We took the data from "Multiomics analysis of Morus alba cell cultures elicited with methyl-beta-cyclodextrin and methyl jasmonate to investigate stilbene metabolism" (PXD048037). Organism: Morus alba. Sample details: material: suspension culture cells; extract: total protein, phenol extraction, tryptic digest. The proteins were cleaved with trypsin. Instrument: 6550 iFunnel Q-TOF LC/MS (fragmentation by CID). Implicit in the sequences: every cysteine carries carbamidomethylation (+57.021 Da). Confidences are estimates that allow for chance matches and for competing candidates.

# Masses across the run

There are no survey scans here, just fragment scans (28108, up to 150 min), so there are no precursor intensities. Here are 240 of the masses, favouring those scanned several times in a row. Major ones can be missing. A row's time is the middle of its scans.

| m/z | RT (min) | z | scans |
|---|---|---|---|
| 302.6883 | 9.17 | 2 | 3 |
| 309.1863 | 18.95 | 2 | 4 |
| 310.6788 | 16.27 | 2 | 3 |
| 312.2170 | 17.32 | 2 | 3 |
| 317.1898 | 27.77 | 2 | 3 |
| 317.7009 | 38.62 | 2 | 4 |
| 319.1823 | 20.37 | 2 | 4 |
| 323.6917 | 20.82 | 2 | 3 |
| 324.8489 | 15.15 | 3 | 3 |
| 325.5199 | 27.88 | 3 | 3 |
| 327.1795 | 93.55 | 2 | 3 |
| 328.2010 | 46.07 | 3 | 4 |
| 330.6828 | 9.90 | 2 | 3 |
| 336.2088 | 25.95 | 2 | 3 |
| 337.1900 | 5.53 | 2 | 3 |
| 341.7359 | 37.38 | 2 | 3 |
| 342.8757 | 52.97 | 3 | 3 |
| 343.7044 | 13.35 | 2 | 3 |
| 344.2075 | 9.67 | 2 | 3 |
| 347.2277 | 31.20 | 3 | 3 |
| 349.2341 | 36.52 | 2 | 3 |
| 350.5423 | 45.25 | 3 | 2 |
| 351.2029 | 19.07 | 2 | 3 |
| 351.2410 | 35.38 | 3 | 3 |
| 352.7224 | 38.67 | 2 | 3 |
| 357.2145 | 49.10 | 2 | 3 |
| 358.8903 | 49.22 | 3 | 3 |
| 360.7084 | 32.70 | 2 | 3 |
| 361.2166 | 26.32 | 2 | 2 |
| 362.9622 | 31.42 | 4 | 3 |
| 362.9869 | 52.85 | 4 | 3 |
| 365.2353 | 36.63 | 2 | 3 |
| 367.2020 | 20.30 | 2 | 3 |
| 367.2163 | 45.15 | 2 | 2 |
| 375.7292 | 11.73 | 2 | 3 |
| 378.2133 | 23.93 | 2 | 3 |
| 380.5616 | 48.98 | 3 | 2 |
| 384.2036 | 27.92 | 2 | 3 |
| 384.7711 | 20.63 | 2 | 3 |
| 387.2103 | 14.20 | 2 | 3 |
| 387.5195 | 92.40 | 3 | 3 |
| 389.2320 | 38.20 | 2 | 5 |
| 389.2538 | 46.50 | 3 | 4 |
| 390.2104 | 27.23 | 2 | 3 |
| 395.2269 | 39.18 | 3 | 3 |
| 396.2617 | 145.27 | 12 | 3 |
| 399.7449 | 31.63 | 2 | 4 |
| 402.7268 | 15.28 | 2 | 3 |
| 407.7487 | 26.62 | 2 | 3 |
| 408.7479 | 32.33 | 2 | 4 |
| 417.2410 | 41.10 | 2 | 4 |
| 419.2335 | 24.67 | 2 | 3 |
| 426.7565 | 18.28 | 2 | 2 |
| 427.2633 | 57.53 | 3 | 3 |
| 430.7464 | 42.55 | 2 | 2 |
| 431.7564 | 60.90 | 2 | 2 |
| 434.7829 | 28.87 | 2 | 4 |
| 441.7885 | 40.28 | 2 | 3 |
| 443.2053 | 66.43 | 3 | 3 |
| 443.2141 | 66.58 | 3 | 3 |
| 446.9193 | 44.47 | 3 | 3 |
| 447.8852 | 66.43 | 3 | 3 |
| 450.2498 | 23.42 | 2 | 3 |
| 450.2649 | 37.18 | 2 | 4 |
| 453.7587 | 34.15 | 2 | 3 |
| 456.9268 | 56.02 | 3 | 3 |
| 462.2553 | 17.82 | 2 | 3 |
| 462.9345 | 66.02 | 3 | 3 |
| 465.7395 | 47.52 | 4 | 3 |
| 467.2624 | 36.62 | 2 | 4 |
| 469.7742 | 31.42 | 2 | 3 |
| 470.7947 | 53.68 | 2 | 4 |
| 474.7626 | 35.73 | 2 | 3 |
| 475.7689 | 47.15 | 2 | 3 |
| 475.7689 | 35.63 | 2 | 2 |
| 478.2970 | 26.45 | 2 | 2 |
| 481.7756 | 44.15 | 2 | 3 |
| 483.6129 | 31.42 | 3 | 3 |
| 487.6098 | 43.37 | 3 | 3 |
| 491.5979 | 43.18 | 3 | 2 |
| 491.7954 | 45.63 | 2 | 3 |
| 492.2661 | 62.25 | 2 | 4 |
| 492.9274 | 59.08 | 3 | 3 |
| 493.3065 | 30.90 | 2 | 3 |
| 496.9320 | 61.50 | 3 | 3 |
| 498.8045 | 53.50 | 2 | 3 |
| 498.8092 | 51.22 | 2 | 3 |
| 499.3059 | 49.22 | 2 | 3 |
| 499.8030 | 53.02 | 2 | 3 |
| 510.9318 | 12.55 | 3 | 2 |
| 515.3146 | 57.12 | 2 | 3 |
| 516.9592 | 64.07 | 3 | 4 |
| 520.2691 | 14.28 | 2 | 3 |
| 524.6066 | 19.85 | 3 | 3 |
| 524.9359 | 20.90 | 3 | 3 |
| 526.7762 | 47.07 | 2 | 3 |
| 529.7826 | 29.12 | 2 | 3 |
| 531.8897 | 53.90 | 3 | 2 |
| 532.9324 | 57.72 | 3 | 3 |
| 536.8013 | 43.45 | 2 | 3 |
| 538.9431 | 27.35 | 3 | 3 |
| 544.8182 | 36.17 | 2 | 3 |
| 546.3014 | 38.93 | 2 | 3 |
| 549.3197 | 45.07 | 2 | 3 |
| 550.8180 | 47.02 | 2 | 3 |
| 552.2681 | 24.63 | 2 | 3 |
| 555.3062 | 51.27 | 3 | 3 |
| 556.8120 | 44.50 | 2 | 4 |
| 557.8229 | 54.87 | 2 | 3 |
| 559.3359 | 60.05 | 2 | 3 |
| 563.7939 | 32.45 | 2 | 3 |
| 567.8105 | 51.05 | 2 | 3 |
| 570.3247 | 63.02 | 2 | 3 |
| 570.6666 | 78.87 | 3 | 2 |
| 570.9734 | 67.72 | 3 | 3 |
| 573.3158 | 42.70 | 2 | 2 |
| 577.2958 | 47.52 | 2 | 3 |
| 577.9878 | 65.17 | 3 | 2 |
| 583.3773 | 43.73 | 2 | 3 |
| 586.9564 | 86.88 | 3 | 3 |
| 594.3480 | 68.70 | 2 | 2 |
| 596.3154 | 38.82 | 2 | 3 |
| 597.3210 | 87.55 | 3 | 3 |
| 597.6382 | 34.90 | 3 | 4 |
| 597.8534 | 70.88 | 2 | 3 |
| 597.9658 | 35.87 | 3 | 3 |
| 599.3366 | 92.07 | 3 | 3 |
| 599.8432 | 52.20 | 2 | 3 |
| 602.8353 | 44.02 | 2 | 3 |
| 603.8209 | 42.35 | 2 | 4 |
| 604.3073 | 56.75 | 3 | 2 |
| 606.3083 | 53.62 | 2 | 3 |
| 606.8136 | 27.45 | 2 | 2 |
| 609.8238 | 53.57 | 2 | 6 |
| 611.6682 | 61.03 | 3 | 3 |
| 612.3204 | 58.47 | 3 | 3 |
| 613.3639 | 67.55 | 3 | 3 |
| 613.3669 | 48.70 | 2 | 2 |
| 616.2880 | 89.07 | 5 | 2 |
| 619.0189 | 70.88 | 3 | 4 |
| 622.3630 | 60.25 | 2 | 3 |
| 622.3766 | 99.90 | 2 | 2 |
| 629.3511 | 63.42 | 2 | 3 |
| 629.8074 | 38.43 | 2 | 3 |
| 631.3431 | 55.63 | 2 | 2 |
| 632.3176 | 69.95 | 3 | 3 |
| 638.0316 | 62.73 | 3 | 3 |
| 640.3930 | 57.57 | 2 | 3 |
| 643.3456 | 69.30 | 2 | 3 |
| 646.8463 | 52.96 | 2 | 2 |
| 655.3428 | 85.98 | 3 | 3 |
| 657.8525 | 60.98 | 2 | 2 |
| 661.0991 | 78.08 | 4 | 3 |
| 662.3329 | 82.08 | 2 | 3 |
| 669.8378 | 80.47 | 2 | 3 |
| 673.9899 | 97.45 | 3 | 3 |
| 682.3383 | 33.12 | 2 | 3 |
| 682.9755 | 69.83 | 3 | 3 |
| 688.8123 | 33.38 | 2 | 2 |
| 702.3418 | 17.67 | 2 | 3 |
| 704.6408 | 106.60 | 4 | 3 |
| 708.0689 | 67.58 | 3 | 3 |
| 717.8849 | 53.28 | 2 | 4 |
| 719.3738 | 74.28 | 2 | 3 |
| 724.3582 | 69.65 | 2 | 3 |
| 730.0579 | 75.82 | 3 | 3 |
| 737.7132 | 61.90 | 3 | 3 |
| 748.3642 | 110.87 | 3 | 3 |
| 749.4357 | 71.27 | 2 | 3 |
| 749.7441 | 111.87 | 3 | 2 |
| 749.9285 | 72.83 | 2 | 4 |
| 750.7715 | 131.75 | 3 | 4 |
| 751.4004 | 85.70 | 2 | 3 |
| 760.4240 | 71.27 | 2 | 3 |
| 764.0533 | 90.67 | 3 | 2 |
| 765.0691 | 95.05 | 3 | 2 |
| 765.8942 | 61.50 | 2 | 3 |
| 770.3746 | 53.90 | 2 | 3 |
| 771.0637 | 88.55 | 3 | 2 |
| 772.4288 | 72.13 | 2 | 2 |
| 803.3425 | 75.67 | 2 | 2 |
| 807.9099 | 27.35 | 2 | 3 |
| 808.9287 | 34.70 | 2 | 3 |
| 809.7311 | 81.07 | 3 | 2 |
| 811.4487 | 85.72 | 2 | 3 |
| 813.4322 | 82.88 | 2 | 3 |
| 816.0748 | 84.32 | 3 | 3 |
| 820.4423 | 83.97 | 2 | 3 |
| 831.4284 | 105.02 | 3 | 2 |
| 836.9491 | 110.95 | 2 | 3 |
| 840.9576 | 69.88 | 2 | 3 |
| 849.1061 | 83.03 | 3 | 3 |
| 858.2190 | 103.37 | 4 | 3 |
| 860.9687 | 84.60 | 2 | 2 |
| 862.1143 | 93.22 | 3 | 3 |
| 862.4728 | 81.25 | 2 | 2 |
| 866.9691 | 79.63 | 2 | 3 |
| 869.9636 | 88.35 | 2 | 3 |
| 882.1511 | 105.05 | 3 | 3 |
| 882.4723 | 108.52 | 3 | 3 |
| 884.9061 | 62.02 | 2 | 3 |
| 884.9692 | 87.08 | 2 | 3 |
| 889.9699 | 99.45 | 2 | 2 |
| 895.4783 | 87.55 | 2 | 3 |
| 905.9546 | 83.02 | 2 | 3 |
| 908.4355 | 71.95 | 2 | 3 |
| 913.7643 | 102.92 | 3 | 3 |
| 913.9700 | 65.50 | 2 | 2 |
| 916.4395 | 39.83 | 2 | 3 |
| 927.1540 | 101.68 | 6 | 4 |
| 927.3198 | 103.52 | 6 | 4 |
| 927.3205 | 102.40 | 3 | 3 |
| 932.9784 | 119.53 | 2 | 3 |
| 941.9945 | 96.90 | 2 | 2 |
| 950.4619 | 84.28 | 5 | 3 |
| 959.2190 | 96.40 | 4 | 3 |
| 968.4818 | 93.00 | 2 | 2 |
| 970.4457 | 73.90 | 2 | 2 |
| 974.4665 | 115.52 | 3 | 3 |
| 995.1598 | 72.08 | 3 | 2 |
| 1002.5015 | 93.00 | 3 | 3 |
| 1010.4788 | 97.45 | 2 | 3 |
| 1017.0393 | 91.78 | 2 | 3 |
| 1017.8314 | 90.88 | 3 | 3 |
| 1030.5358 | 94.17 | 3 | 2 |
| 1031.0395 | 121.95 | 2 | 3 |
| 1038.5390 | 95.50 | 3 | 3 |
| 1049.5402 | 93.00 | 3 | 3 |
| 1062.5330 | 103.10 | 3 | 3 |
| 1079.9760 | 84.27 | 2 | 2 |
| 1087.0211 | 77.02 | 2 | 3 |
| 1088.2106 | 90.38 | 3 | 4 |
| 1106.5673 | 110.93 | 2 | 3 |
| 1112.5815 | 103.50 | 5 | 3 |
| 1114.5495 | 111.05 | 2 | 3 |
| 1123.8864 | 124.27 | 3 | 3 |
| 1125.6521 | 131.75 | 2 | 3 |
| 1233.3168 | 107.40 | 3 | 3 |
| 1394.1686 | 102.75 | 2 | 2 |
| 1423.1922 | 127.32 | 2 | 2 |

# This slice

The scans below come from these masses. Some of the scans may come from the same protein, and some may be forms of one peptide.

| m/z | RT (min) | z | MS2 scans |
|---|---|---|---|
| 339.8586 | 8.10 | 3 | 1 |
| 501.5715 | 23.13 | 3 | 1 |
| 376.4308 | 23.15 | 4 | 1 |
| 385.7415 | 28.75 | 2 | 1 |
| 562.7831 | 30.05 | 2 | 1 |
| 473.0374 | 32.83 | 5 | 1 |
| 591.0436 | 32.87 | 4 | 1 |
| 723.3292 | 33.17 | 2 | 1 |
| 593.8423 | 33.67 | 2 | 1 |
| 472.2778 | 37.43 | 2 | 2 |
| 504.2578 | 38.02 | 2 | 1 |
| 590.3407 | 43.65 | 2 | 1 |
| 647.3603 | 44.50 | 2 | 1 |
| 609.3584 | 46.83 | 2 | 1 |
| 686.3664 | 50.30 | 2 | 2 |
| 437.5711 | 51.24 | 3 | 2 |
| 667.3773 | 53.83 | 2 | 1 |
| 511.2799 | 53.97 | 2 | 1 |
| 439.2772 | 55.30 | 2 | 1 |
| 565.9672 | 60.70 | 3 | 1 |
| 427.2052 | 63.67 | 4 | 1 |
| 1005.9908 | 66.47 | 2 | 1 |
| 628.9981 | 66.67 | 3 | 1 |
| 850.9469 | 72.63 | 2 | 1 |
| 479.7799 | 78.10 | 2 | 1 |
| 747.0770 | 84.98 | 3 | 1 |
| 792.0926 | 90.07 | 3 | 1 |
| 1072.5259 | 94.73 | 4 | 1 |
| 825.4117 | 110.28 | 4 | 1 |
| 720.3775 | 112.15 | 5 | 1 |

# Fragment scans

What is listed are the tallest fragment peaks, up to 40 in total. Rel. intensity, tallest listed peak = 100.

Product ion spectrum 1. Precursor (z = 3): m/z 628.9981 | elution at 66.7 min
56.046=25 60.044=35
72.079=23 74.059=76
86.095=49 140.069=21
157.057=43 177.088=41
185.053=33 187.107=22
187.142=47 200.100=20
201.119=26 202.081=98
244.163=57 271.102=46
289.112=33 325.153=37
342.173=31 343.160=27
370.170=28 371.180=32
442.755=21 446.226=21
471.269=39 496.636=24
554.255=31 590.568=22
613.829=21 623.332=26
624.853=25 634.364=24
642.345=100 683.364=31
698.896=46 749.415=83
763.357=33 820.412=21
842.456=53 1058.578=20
Top candidate: SNSVTIGVADGHIGFVVGR
Estimated confidence: 90%
Source protein: RNA-binding protein Nova-1 (L484_007994, W9QT90, Morus notabilis)
Fragment ions: y_6 634.364; y_8²⁺ 442.755; y_9²⁺ 471.269; y_12²⁺ 613.829; y_13²⁺ 642.345; y_14²⁺ 698.896; y_15²⁺ 749.415; y_17²⁺ 842.456; b_2 202.081; b_3 289.112; b_2-NH3 185.053; b_3-H2O 271.102; b_4-H2O 370.170; a_1 60.044; p-NH3³⁺ 623.332; SV internal 187.107; GVAD internal 343.160; Imm-V 72.079; Imm-T 74.059; Imm-L/I 86.095

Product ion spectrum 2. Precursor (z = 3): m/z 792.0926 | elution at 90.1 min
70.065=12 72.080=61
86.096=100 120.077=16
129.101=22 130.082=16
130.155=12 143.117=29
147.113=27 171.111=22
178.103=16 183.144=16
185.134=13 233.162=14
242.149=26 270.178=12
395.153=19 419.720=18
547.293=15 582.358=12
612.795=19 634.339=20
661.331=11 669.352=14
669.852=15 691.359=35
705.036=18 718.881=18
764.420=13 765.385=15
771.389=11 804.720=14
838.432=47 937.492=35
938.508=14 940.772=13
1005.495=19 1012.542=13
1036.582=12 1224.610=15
Top candidate: GIALNLENENVGIVVFGSDTAIK selected as M+1
Estimated confidence: 75%
Could also be: GIALNLENEN[Deamidated]VGIVVFGSDTAIK, probability 10%; GIALNLEN[Deamidated]ENVGIVVFGSDTAIK, probability 5%
Source protein: ATP synthase subunit alpha (atp1, A0A411GRW3, Morus notabilis)
Fragment ions (first sequence): y_1 147.113; y_6 634.339; y_7 691.359; y_8 838.432; y_8²⁺ 419.720; y_9 937.492; y_10 1036.582; b_2 171.111; b_3 242.149; b_6 582.358; b_12 1224.610; y_1-H2O 129.101; a_2 143.117; Imm-V 72.080; Imm-L/I 86.096

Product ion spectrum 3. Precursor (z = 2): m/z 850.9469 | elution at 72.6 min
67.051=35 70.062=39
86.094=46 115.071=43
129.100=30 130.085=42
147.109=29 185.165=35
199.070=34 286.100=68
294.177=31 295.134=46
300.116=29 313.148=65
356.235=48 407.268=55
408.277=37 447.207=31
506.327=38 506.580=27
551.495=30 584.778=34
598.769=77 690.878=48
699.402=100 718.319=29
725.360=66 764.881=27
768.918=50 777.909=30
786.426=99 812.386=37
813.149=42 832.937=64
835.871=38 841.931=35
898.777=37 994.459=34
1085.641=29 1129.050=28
Top candidate: [Acetyl]-SSSPSQTIEHVVLFK
Estimated confidence: 90%
Source protein: Stress-response A/B barrel domain-containing protein (L484_027359, W9QUV7, Morus notabilis)
Fragment ions: y_2 294.177; y_3 407.268; y_4 506.327; y_9 1085.641; y_12²⁺ 699.402; y_14²⁺ 786.426; y_1-NH3 130.085; y_12-NH3²⁺ 690.878; y_14-NH3²⁺ 777.909; b_2-H2O 199.070; b_3-H2O 286.100; b_8-H2O 812.386; p-H2O²⁺ 841.931; Imm-P 70.062; Imm-L/I 86.094

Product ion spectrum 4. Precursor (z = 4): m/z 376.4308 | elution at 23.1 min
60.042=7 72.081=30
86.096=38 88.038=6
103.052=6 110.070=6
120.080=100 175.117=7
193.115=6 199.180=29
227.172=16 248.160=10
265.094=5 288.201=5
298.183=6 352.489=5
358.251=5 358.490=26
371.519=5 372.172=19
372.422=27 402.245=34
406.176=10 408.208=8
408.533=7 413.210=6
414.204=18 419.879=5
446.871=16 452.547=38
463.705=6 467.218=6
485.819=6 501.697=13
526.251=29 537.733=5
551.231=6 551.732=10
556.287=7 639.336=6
Top candidate: FDEHDRDSVNLR
Estimated confidence: 99%
Source protein: RRM domain-containing protein (L484_011845, W9S9U8, Morus notabilis)
Fragment ions: y_1 175.117; y_2 288.201; y_3 402.245; y_9²⁺ 556.287; y_10³⁺ 414.204; y_11³⁺ 452.547; b_8²⁺ 501.697; b_9²⁺ 551.231; y_3-NH3²⁺ 193.115; p-NH3⁴⁺ 372.172; Imm-V 72.081; Imm-L/I 86.096; Imm-D 88.038; Imm-H 110.070; Imm-F 120.080; p-NH3⁴⁺ isotope 372.422

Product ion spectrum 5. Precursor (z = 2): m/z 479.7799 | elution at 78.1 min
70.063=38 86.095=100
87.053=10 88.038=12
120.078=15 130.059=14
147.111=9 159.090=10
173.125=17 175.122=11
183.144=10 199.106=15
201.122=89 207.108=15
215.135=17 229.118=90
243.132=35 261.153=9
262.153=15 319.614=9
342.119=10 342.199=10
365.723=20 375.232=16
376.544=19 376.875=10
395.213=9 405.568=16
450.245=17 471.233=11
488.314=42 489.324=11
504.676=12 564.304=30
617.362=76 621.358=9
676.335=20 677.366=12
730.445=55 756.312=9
Top candidate: DLLELLSR
Estimated confidence: 99%
Source protein: GYF domain-containing protein (L484_017478, W9R7U9, Morus notabilis)
Fragment ions: y_1 175.122; y_2 262.153; y_3 375.232; y_4 488.314; y_5 617.362; y_6 730.445; y_6²⁺ 365.723; b_2 229.118; b_3 342.199; a_1 88.038; a_2 201.122; LE internal 243.132; Imm-L/I 86.095

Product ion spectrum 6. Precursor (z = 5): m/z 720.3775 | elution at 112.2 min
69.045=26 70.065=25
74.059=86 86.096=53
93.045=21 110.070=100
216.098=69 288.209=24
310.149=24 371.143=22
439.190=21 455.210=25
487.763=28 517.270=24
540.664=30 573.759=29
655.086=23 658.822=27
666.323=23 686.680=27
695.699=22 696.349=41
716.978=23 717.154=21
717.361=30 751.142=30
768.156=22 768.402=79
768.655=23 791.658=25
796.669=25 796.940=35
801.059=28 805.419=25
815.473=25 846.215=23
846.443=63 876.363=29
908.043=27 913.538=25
Top candidate: no peptide assigned

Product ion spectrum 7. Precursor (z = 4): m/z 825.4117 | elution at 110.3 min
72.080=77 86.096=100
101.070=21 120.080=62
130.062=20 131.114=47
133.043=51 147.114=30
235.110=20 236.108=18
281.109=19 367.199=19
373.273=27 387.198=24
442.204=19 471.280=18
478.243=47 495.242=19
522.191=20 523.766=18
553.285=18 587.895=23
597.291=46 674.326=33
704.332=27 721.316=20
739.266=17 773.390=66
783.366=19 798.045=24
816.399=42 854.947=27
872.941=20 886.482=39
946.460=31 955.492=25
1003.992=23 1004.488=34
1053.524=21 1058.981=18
Top candidate: HPGGDPLVLCFVDFLSPAHAATAMDALQGYK
Estimated confidence: 90%
Source protein: RRM domain-containing protein (L484_011845, W9S9U8, Morus notabilis)
Fragment ions: y_1 147.114; y_3 367.199; y_16²⁺ 816.399; y_17²⁺ 872.941; y_18²⁺ 946.460; y_19²⁺ 1003.992; y_20²⁺ 1053.524; b_7 674.326; b_8 773.390; b_8²⁺ 387.198; b_9 886.482; b_10²⁺ 523.766; b_11²⁺ 597.291; b_13²⁺ 704.332; Imm-V 72.080; Imm-L/I 86.096; Imm-F 120.080; Imm-C(cam) 133.043; y_19²⁺ isotope 1004.488

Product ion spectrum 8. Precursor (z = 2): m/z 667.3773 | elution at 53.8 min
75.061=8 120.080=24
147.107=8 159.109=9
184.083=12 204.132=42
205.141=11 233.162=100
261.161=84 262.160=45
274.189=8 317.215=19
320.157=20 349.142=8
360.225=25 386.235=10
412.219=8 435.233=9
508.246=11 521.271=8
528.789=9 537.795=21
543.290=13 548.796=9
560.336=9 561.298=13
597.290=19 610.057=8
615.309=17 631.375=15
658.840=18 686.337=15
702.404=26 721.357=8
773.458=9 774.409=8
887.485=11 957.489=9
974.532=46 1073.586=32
Top candidate: FLVSNAAAGSVIGK
Estimated confidence: 99%
Source protein: RNA-binding protein Nova-1 (L484_007994, W9QT90, Morus notabilis)
Fragment ions: y_2 204.132; y_3 317.215; y_6 560.336; y_7 631.375; y_8 702.404; y_10 887.485; y_11 974.532; y_12 1073.586; b_2 261.161; b_3 360.225; b_5 561.298; b_8 774.409; y_11-NH3 957.489; y_12-NH3²⁺ 528.789; b_5-H2O 543.290; b_6-NH3 615.309; b_7-NH3 686.337; a_2 233.162; Imm-F 120.080

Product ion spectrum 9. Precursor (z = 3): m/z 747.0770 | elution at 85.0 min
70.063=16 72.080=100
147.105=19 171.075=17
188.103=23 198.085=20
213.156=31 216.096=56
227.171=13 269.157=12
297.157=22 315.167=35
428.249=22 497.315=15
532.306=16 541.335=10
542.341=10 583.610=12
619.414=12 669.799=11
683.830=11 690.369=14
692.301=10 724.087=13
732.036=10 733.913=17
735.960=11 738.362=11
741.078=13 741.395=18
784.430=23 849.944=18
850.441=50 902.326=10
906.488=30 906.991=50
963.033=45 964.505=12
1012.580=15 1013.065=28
Top candidate: NTVIIMTSNLGAEHLLAGLSGK
Estimated confidence: 90%
Source protein: Chaperone protein (L484_004713, W9RSC3, Morus notabilis)
Fragment ions: y_6 532.306; y_15²⁺ 733.913; y_16²⁺ 784.430; y_17²⁺ 849.944; y_18²⁺ 906.488; y_19²⁺ 963.033; y_20²⁺ 1012.580; b_2 216.096; b_3 315.167; b_4 428.249; b_5 541.335; b_2-H2O 198.085; b_3-H2O 297.157; a_2 188.103; p-H2O³⁺ 741.078; p-NH3³⁺ 741.395; Imm-V 72.080; y_18²⁺ isotope 906.991

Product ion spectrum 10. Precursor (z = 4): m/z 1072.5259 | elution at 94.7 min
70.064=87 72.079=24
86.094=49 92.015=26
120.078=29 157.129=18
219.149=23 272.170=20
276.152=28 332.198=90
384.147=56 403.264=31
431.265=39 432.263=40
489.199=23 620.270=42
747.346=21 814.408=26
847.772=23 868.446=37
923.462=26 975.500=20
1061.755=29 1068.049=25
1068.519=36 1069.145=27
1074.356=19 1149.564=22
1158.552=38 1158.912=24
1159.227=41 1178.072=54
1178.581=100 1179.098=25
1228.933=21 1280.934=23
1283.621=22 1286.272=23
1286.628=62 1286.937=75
Top candidate: ALFVPDGNPPYFDSPMAIGYNATISAPHMHATCLQLLEK
Estimated confidence: 60%
Source protein: protein-L-isoaspartate(D-aspartate) O-methyltransferase (L484_018948, W9RSM5, Morus notabilis), if the peptide is right
Fragment ions: y_2 276.152; y_15²⁺ 868.446; y_17²⁺ 975.500; y_19²⁺ 1068.049; y_20²⁺ 1149.564; y_21²⁺ 1178.072; y_31³⁺ 1158.552; y_35³⁺ 1286.272; b_3 332.198; b_4 431.265; b_8 814.408; PPYFD internal 620.270; Imm-P 70.064; Imm-V 72.079; Imm-L/I 86.094; Imm-F 120.078; y_21²⁺ isotope 1178.581

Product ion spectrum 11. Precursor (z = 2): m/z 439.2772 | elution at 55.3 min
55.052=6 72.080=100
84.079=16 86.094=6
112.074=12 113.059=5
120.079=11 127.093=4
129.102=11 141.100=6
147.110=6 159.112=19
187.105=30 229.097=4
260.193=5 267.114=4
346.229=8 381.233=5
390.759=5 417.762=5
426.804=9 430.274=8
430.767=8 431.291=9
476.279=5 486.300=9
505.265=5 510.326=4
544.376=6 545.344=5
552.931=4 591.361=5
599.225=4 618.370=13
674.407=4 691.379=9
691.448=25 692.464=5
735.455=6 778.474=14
Top candidate: VSFLK[Carbamyl]LK
Estimated confidence: 90%
Source protein: Stress-response A/B barrel domain-containing protein (L484_027359, W9QUV7, Morus notabilis)
Fragment ions: y_1 147.110; y_2 260.193; y_3 431.291; y_4 544.376; y_5 691.448; y_5²⁺ 346.229; y_6 778.474; b_2 187.105; b_5 618.370; y_1-H2O 129.102; y_5-NH3 674.407; y_6-NH3²⁺ 381.233; a_2 159.112; p-H2O²⁺ 430.274; p-NH3²⁺ 430.767; Imm-V 72.080; Imm-K-NH3 84.079; Imm-L/I 86.094; Imm-F 120.079

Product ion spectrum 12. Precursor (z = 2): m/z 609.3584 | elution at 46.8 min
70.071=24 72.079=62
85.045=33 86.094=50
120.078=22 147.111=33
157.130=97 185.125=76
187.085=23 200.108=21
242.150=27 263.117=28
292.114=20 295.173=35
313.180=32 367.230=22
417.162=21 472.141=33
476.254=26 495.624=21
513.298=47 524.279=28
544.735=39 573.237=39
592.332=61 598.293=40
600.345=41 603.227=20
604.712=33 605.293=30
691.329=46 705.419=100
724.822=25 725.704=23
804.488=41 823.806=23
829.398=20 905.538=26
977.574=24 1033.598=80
Top candidate: ALGATVIGTVSTK
Estimated confidence: 99%
Source protein: Probable quinone oxidoreductase (L484_001759, W9RQX7, Morus notabilis)
Fragment ions: y_1 147.111; y_6 592.332; y_7 705.419; y_8 804.488; y_9 905.538; y_11 1033.598; b_2 185.125; b_3 242.150; b_6 513.298; b_4-H2O 295.173; p-H2O²⁺ 600.345; Imm-V 72.079; Imm-L/I 86.094

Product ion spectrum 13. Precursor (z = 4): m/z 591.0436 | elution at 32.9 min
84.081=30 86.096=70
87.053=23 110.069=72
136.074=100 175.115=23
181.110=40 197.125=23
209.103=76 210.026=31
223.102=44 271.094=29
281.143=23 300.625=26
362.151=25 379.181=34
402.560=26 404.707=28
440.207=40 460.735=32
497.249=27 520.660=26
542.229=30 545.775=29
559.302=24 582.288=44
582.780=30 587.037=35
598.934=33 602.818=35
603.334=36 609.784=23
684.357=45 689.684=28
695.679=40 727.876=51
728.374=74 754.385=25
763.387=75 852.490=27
Top candidate: YNSKDDLASYSQHPSHVSVVK
Estimated confidence: 90%
Source protein: Stress-response A/B barrel domain-containing protein (L484_027359, W9QUV7, Morus notabilis)
Fragment ions: y_8 852.490; y_10²⁺ 559.302; y_11²⁺ 602.818; y_12²⁺ 684.357; y_13²⁺ 727.876; y_14²⁺ 763.387; b_6²⁺ 362.151; y_14-H2O²⁺ 754.385; Imm-K-NH3 84.081; Imm-L/I 86.096; Imm-H 110.069; Imm-Y 136.074; y_13²⁺ isotope 728.374

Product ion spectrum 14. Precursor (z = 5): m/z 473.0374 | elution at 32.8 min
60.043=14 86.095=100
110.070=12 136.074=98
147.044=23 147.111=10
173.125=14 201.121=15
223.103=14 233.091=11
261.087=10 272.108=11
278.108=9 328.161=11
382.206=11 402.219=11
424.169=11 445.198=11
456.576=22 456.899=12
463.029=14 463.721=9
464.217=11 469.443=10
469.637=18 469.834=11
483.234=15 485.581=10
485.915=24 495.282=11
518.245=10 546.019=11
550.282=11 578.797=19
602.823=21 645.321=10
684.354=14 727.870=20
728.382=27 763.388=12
The same neutral mass as scan 13, at another charge and at about the same time. Recurring here: scan 13's y_11²⁺, y_12²⁺, y_13²⁺ and y_14²⁺.
Top candidate: YNSKDDLASYSQHPSHVSVVK
Estimated confidence: 90%
Source protein: Stress-response A/B barrel domain-containing protein (L484_027359, W9QUV7, Morus notabilis)
Fragment ions: y_1 147.111; y_3²⁺ 173.125; y_9²⁺ 495.282; y_11²⁺ 602.823; y_11³⁺ 402.219; y_12²⁺ 684.354; y_12³⁺ 456.576; y_13²⁺ 727.870; y_13³⁺ 485.581; y_14²⁺ 763.388; b_2 278.108; b_2-NH3 261.087; b_8-H2O²⁺ 445.198; p-NH3⁵⁺ 469.637; Imm-S 60.043; Imm-L/I 86.095; Imm-H 110.070; Imm-Y 136.074; p-NH3⁵⁺ isotope 469.834

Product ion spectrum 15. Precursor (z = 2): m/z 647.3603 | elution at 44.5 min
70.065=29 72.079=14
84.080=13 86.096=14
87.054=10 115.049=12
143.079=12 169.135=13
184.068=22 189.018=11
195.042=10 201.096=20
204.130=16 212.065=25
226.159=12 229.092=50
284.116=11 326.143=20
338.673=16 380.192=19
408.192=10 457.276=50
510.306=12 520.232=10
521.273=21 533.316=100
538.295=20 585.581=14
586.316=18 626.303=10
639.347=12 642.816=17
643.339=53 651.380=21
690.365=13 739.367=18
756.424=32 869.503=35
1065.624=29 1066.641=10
Top candidate: NNPVIIGEPGVGK
Estimated confidence: 50%
Could also be: NNPVLIGEPGVGK, probability 50%
These differ only by I and L, which have the same mass.
Source protein: Chaperone protein (L484_004713, W9RSC3, Morus notabilis)
Fragment ions (first sequence): y_2 204.130; y_5 457.276; y_6 586.316; y_7 643.339; y_8 756.424; y_9 869.503; y_11 1065.624; y_11²⁺ 533.316; b_2 229.092; b_3 326.143; b_5 538.295; b_6 651.380; b_2-NH3 212.065; b_5-NH3 521.273; a_1 87.054; a_2 201.096; Imm-P 70.065; Imm-V 72.079; Imm-K-NH3 84.080; Imm-L/I 86.096

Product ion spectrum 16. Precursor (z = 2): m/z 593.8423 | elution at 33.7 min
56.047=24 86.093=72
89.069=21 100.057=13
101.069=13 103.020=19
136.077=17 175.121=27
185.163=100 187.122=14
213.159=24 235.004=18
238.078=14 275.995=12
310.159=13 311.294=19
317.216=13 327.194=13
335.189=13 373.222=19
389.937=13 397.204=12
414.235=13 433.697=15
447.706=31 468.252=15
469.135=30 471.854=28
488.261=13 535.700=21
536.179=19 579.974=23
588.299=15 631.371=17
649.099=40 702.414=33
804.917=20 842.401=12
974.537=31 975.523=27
Against scan 8, the neutral mass is about 147.07 Da lighter. Shared peaks include scan 8's y_3, y_7, y_8 and y_11. Shifted by that mass: that scan's b_3 to 213.159 (b_2 here), b_5 to 414.235 (b_4 here).
Top candidate: LVSNAAAGSVIGK
Estimated confidence: 70%
Source protein: RNA-binding protein Nova-1 (L484_007994, W9QT90, Morus notabilis), if the peptide is right
Fragment ions: y_3 317.216; y_7 631.371; y_8 702.414; y_11 974.537; b_2 213.159; b_4 414.235; b_4-NH3 397.204; b_5-NH3 468.252; a_2 185.163

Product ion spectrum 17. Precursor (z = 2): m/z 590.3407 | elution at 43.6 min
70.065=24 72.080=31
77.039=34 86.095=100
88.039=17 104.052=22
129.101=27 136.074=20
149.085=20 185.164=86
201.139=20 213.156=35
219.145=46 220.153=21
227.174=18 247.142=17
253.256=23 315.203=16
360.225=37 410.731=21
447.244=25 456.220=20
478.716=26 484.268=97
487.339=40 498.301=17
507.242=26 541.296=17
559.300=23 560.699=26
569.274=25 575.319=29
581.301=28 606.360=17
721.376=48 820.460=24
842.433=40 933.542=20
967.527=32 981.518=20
Top candidate: VIFVDYAKPK
Estimated confidence: 90%
Source protein: Cold-inducible RNA-binding protein (L484_019178, W9RGT6, Morus notabilis)
Fragment ions: y_5 606.360; y_6 721.376; y_7 820.460; y_7²⁺ 410.731; y_8 967.527; y_8²⁺ 484.268; b_2 213.156; b_3 360.225; y_1-H2O 129.101; a_2 185.164; FV internal 247.142; Imm-P 70.065; Imm-V 72.080; Imm-L/I 86.095; Imm-D 88.039; Imm-Y 136.074

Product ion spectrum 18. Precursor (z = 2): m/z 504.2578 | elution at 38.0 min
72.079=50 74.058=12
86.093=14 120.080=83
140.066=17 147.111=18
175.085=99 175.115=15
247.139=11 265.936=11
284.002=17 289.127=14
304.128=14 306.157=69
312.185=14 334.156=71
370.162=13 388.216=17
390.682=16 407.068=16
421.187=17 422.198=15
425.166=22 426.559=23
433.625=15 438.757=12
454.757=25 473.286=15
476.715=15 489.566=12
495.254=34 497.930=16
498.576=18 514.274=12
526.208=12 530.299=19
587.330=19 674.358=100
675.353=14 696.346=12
Top candidate: FWSGGNIAR
Estimated confidence: 98%
Source protein: protein-L-isoaspartate(D-aspartate) O-methyltransferase (L484_018948, W9RSM5, Morus notabilis)
Fragment ions: y_4 473.286; y_5 530.299; y_6 587.330; y_7 674.358; b_2 334.156; b_3 421.187; a_2 306.157; p-H2O²⁺ 495.254; Imm-F 120.080

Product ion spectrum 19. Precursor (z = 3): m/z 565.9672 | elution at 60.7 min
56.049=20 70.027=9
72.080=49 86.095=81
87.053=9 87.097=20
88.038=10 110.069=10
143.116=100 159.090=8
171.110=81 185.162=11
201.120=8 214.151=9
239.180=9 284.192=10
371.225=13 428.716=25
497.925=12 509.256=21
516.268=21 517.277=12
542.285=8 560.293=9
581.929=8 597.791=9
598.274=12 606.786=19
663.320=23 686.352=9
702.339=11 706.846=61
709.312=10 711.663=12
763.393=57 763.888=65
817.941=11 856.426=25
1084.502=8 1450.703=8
Top candidate: AVLSLQNNPGWGFHR
Estimated confidence: 90%
Source protein: Hydroxyproline-rich glycoprotein family protein (L484_023937, W9RB12, Morus notabilis)
Fragment ions: y_4 516.268; y_5 702.339; y_7 856.426; y_7²⁺ 428.716; y_9 1084.502; y_10²⁺ 606.786; y_11²⁺ 663.320; y_12²⁺ 706.846; y_13²⁺ 763.393; y_13³⁺ 509.256; y_14³⁺ 542.285; b_2 171.110; b_3 284.192; b_4 371.225; y_10-NH3²⁺ 598.274; a_2 143.116; p-NH3³⁺ 560.293; Imm-V 72.080; Imm-L/I 86.095; Imm-H 110.069; Imm-W 159.090; Imm-L/I isotope 87.097; y_13²⁺ isotope 763.888

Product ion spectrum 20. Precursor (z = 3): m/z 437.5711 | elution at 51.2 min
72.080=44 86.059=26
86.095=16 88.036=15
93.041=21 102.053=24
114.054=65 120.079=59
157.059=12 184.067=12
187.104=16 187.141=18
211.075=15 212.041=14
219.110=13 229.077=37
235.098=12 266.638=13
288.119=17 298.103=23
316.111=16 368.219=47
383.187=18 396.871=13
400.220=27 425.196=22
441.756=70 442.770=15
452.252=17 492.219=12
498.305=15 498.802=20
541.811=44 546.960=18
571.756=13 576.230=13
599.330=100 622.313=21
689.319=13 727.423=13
Top candidate: [Acetyl]-ADSIFGHPLRR
Estimated confidence: 99%
Source protein: SHSP domain-containing protein (L484_005024, W9RRW7, Morus notabilis)
Fragment ions: y_6²⁺ 368.219; y_7²⁺ 441.756; y_8²⁺ 498.305; y_9²⁺ 541.811; y_10²⁺ 599.330; b_1 114.054; b_2 229.077; b_3 316.111; b_3-H2O 298.103; b_8-H2O²⁺ 425.196; a_1 86.059; a_3 288.119; Imm-L/I 86.095; Imm-F 120.079

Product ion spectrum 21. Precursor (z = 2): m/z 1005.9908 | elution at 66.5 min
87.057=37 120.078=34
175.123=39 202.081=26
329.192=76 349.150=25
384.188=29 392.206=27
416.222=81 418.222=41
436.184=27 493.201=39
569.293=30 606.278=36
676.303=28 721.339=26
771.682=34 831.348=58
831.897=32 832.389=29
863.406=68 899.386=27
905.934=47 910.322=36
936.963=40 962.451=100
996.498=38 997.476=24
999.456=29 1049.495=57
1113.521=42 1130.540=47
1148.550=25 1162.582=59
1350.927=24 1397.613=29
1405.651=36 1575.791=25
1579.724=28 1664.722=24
Top candidate: NSFSGIDQLSVGENFSPGR
Estimated confidence: 90%
Source protein: Stress-response A/B barrel domain-containing protein (L484_027359, W9QUV7, Morus notabilis)
Fragment ions: y_3 329.192; y_4 416.222; y_8 863.406; y_11 1162.582; y_13 1405.651; y_15 1575.791; y_16²⁺ 831.897; b_2 202.081; b_3 349.150; b_4 436.184; b_5 493.201; b_6 606.278; b_9 962.451; b_10 1049.495; b_11 1148.550; b_8-H2O 831.348; b_11-H2O 1130.540; b_16-H2O 1664.722; a_1 87.057; p-NH3²⁺ 997.476; Imm-F 120.078

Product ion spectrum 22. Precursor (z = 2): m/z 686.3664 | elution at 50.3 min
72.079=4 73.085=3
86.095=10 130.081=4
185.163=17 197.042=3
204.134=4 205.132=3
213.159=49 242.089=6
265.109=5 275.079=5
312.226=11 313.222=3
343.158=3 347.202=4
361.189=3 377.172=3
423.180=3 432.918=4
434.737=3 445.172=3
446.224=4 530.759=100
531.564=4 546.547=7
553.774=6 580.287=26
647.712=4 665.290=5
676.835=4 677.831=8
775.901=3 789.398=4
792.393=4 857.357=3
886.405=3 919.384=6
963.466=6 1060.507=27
Top candidate: no confident match

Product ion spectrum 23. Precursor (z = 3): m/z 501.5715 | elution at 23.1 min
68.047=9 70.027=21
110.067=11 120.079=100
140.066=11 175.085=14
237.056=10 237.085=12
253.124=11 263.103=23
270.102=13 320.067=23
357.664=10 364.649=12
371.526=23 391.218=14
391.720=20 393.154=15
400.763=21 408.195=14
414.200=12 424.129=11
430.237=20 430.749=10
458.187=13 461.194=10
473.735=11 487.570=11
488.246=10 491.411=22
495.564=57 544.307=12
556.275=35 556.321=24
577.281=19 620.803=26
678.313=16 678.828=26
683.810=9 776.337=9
Top candidate: FDEHDRDSVNLR
Estimated confidence: 90%
Source protein: RRM domain-containing protein (L484_011845, W9S9U8, Morus notabilis)
Fragment ions: y_7²⁺ 430.237; y_9²⁺ 556.275; y_10²⁺ 620.803; y_11²⁺ 678.313; b_2 263.103; b_7²⁺ 458.187; p-H2O³⁺ 495.564; Imm-F 120.079

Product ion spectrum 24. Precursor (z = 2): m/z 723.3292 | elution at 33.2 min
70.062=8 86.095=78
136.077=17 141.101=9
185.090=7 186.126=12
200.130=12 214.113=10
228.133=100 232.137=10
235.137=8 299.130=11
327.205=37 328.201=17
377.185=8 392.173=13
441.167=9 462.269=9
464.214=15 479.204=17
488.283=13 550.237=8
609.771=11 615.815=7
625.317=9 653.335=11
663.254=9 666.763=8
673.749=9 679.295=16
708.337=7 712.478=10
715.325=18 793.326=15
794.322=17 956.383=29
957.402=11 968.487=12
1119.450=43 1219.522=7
Top candidate: INVYYNEASCGR
Estimated confidence: 99%
Source protein: Tubulin beta chain (L484_023628, W9RGU1, Morus notabilis)
Fragment ions: y_2 232.137; y_3 392.173; y_4 479.204; y_5 550.237; y_6 679.295; y_7 793.326; y_8 956.383; y_9 1119.450; y_10²⁺ 609.771; b_2 228.133; b_3 327.205; b_5 653.335; NVY internal 377.185; Imm-L/I 86.095; Imm-Y 136.077

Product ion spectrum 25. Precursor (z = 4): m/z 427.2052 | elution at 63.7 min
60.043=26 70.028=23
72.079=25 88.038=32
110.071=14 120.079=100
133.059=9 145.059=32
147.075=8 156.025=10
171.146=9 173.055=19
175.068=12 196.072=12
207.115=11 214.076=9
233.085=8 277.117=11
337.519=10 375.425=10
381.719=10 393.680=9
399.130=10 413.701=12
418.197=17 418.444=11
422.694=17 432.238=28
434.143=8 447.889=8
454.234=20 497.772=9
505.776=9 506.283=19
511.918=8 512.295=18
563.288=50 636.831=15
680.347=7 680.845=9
Top candidate: N[Deamidated]GSSSFDFTHILHSR
Estimated confidence: 95%
Source protein: Stress-response A/B barrel domain-containing protein (L484_027359, W9QUV7, Morus notabilis)
Fragment ions: y_4 512.295; y_6²⁺ 381.719; y_7²⁺ 432.238; y_8²⁺ 505.776; y_8³⁺ 337.519; y_9²⁺ 563.288; y_10²⁺ 636.831; y_11²⁺ 680.347; y_13³⁺ 511.918; b_2 173.055; b_5 434.143; b_2-NH3 156.025; a_1 88.038; a_2 145.059; p-H2O⁴⁺ 422.694; SS-CO internal 147.075; SS internal 175.068; Imm-S 60.043; Imm-H 110.071; Imm-F 120.079; y_11²⁺ isotope 680.845

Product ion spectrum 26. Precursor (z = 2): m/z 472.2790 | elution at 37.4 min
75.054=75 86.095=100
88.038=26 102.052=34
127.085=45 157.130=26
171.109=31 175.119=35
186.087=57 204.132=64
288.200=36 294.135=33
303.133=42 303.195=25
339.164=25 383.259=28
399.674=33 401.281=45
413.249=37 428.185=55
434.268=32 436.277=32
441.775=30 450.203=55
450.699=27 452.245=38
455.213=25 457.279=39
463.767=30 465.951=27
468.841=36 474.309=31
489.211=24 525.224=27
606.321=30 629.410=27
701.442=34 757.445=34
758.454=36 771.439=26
Top candidate: GQENILLR selected as M+1
Estimated confidence: 90%
Source protein: GYF domain-containing protein (L484_017478, W9R7U9, Morus notabilis)
Fragment ions: y_1 175.119; y_2 288.200; y_3 401.281; y_6 757.445; b_2 186.087; b_5-NH3 525.224; Imm-L/I 86.095; Imm-E 102.052; y_6 isotope 758.454

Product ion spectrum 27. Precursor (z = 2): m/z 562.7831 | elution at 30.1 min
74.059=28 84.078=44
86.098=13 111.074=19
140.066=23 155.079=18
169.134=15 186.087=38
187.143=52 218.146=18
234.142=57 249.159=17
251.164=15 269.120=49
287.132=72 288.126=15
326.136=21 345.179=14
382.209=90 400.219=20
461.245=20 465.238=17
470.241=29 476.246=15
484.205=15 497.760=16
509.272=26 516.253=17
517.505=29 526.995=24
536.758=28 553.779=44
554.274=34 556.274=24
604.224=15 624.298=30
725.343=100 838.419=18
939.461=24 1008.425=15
Top candidate: GGATITDFQSK
Estimated confidence: 99%
Source protein: RNA-binding protein Nova-1 (L484_007994, W9QT90, Morus notabilis)
Fragment ions: y_2 234.142; y_4 509.272; y_5 624.298; y_6 725.343; y_7 838.419; y_8 939.461; y_8²⁺ 470.241; b_3 186.087; b_4 287.132; b_5 400.219; y_3-NH3 345.179; y_8-H2O²⁺ 461.245; b_4-H2O 269.120; b_5-H2O 382.209; p-H2O²⁺ 553.779; p-NH3²⁺ 554.274; Imm-T 74.059; Imm-L/I 86.098

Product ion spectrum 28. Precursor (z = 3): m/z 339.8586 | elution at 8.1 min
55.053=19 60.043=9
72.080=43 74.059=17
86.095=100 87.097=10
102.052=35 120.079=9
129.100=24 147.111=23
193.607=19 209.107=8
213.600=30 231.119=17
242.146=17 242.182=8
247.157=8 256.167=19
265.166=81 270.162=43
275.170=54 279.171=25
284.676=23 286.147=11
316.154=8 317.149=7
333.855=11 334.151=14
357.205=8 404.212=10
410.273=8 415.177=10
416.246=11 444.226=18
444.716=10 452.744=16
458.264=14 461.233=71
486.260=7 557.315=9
Top candidate: LKESVGEGAK
Estimated confidence: 99%
Source protein: Stress-response A/B barrel domain-containing protein (L484_027359, W9QUV7, Morus notabilis)
Fragment ions: y_1 147.111; y_1²⁺ 74.059; y_3 275.170; y_4 404.212; y_5 461.233; y_5²⁺ 231.119; y_9²⁺ 452.744; b_2 242.182; b_4 458.264; b_5²⁺ 279.171; y_1-H2O 129.100; y_4-H2O²⁺ 193.607; y_9-NH3²⁺ 444.226; b_5-H2O²⁺ 270.162; p-H2O³⁺ 333.855; Imm-S 60.043; Imm-V 72.080; Imm-L/I 86.095

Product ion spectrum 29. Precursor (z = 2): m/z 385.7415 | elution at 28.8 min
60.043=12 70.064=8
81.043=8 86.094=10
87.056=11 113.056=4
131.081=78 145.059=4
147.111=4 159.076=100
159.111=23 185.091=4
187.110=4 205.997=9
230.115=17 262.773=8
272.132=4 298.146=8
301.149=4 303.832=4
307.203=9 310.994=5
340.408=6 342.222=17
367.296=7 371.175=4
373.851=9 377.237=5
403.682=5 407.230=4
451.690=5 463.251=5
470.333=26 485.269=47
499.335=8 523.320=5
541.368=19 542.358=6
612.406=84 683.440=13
Top candidate: SAAAPLLK
Estimated confidence: 98%
Source protein: protein-L-isoaspartate(D-aspartate) O-methyltransferase (L484_018948, W9RSM5, Morus notabilis)
Fragment ions: y_1 147.111; y_4 470.333; y_5 541.368; y_6 612.406; y_7 683.440; y_7²⁺ 342.222; b_2 159.076; b_3 230.115; b_4 301.149; a_1 60.043; a_2 131.081; Imm-P 70.064; Imm-L/I 86.094

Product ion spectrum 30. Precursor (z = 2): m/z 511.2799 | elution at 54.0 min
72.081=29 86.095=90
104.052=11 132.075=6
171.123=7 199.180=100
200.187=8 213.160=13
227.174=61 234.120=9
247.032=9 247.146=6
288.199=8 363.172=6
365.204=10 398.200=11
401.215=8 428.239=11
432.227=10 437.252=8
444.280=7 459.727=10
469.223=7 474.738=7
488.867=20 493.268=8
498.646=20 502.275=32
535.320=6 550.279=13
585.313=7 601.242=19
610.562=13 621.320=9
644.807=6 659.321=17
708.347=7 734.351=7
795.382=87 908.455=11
Top candidate: LLSSAMMLR
Estimated confidence: 99%
Source protein: Isocitrate dehydrogenase [NAD] regulatory subunit 1 (L484_006591, W9S8T8, Morus notabilis)
Fragment ions: y_2 288.199; y_4 550.279; y_5 621.320; y_6 708.347; y_7 795.382; y_7²⁺ 398.200; y_8 908.455; b_2 227.174; b_7 734.351; b_6-H2O 585.313; a_2 199.180; p-H2O²⁺ 502.275; Imm-L/I 86.095; Imm-M 104.052

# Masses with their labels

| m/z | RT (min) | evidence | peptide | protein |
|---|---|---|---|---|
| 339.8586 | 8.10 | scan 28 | LKESVGEGAK | Stress-response A/B barrel domain-containing protein (W9QUV7) |
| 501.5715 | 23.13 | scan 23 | FDEHDRDSVNLR | RRM domain-containing protein (W9S9U8) |
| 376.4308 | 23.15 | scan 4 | FDEHDRDSVNLR | RRM domain-containing protein (W9S9U8) |
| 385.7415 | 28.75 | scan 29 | SAAAPLLK | protein-L-isoaspartate(D-aspartate) O-methyltransferase (W9RSM5) |
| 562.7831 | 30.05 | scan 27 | GGATITDFQSK | RNA-binding protein Nova-1 (W9QT90) |
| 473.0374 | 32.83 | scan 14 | YNSKDDLASYSQHPSHVSVVK | Stress-response A/B barrel domain-containing protein (W9QUV7) |
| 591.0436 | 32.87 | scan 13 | YNSKDDLASYSQHPSHVSVVK | Stress-response A/B barrel domain-containing protein (W9QUV7) |
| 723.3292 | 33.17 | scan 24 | INVYYNEASCGR | Tubulin beta chain (W9RGU1) |
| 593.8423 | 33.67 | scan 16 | LVSNAAAGSVIGK (uncertain) | RNA-binding protein Nova-1 (W9QT90), if the peptide is right |
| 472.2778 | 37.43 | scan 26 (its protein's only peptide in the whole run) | GQENILLR selected as M+1 | GYF domain-containing protein (W9R7U9) (rests on one peptide) |
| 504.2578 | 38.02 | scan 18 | FWSGGNIAR | protein-L-isoaspartate(D-aspartate) O-methyltransferase (W9RSM5) |
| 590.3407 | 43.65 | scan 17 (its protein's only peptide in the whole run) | VIFVDYAKPK | Cold-inducible RNA-binding protein (W9RGT6) (rests on one peptide) |
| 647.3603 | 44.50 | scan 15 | NNPVIIGEPGVGK (I or L uncertain) | Chaperone protein (W9RSC3) |
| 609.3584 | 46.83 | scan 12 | ALGATVIGTVSTK | Probable quinone oxidoreductase (W9RQX7) |
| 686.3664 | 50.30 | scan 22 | no label | - |
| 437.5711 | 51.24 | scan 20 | [Acetyl]-ADSIFGHPLRR | SHSP domain-containing protein (W9RRW7) |
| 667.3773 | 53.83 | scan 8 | FLVSNAAAGSVIGK | RNA-binding protein Nova-1 (W9QT90) |
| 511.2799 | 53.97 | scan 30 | LLSSAMMLR | Isocitrate dehydrogenase [NAD] regulatory subunit 1 (W9S8T8) |
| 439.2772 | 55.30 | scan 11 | VSFLK[Carbamyl]LK | Stress-response A/B barrel domain-containing protein (W9QUV7) |
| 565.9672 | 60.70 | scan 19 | AVLSLQNNPGWGFHR | Hydroxyproline-rich glycoprotein family protein (W9RB12) |
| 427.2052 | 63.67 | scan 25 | N[Deamidated]GSSSFDFTHILHSR | Stress-response A/B barrel domain-containing protein (W9QUV7) |
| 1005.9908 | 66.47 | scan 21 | NSFSGIDQLSVGENFSPGR | Stress-response A/B barrel domain-containing protein (W9QUV7) |
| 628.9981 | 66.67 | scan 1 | SNSVTIGVADGHIGFVVGR | RNA-binding protein Nova-1 (W9QT90) |
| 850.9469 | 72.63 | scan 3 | [Acetyl]-SSSPSQTIEHVVLFK | Stress-response A/B barrel domain-containing protein (W9QUV7) |
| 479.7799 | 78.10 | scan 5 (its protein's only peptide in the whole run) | DLLELLSR | GYF domain-containing protein (W9R7U9) (rests on one peptide) |
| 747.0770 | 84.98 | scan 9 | NTVIIMTSNLGAEHLLAGLSGK | Chaperone protein (W9RSC3) |
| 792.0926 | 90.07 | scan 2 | GIALNLENENVGIVVFGSDTAIK selected as M+1 (modification uncertain) | atp1 |
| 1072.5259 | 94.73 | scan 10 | ALFVPDGNPPYFDSPMAIGYNATISAPHMHATCLQLLEK (uncertain) | protein-L-isoaspartate(D-aspartate) O-methyltransferase (W9RSM5), if the peptide is right |
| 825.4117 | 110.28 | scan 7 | HPGGDPLVLCFVDFLSPAHAATAMDALQGYK | RRM domain-containing protein (W9S9U8) |
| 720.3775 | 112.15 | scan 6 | no label | - |

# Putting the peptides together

- Scans 1, 8 and 27: 3 peptides of RNA-binding protein Nova-1 (L484_007994, W9QT90, Morus notabilis). These scans cover residues 54-78 and 268-286 of its 349 residues. Scan 16 may belong here too.
- Scans 3, 11, 13, 14, 21, 25 and 28: 6 peptides of Stress-response A/B barrel domain-containing protein (L484_027359, W9QUV7, Morus notabilis). These scans cover residues 2-16, 53-88, 122-136 and 148-166 of its 223 residues.
- Scans 4, 7 and 23: 2 peptides of RRM domain-containing protein (L484_011845, W9S9U8, Morus notabilis). These scans cover residues 178-220 of its 239 residues.
- Scans 5 and 26: 2 peptides of GYF domain-containing protein (L484_017478, W9R7U9, Morus notabilis). These scans cover residues 1001-1008 and 1377-1384 of its 1529 residues.
- Scans 9 and 15: 2 peptides of Chaperone protein (L484_004713, W9RSC3, Morus notabilis). These scans cover residues 202-214 and 712-733 of its 911 residues.
- Scans 18 and 29: 2 peptides of protein-L-isoaspartate(D-aspartate) O-methyltransferase (L484_018948, W9RSM5, Morus notabilis). These scans cover residues 153-161 and 280-287 of its 378 residues. Scan 10 may belong here too.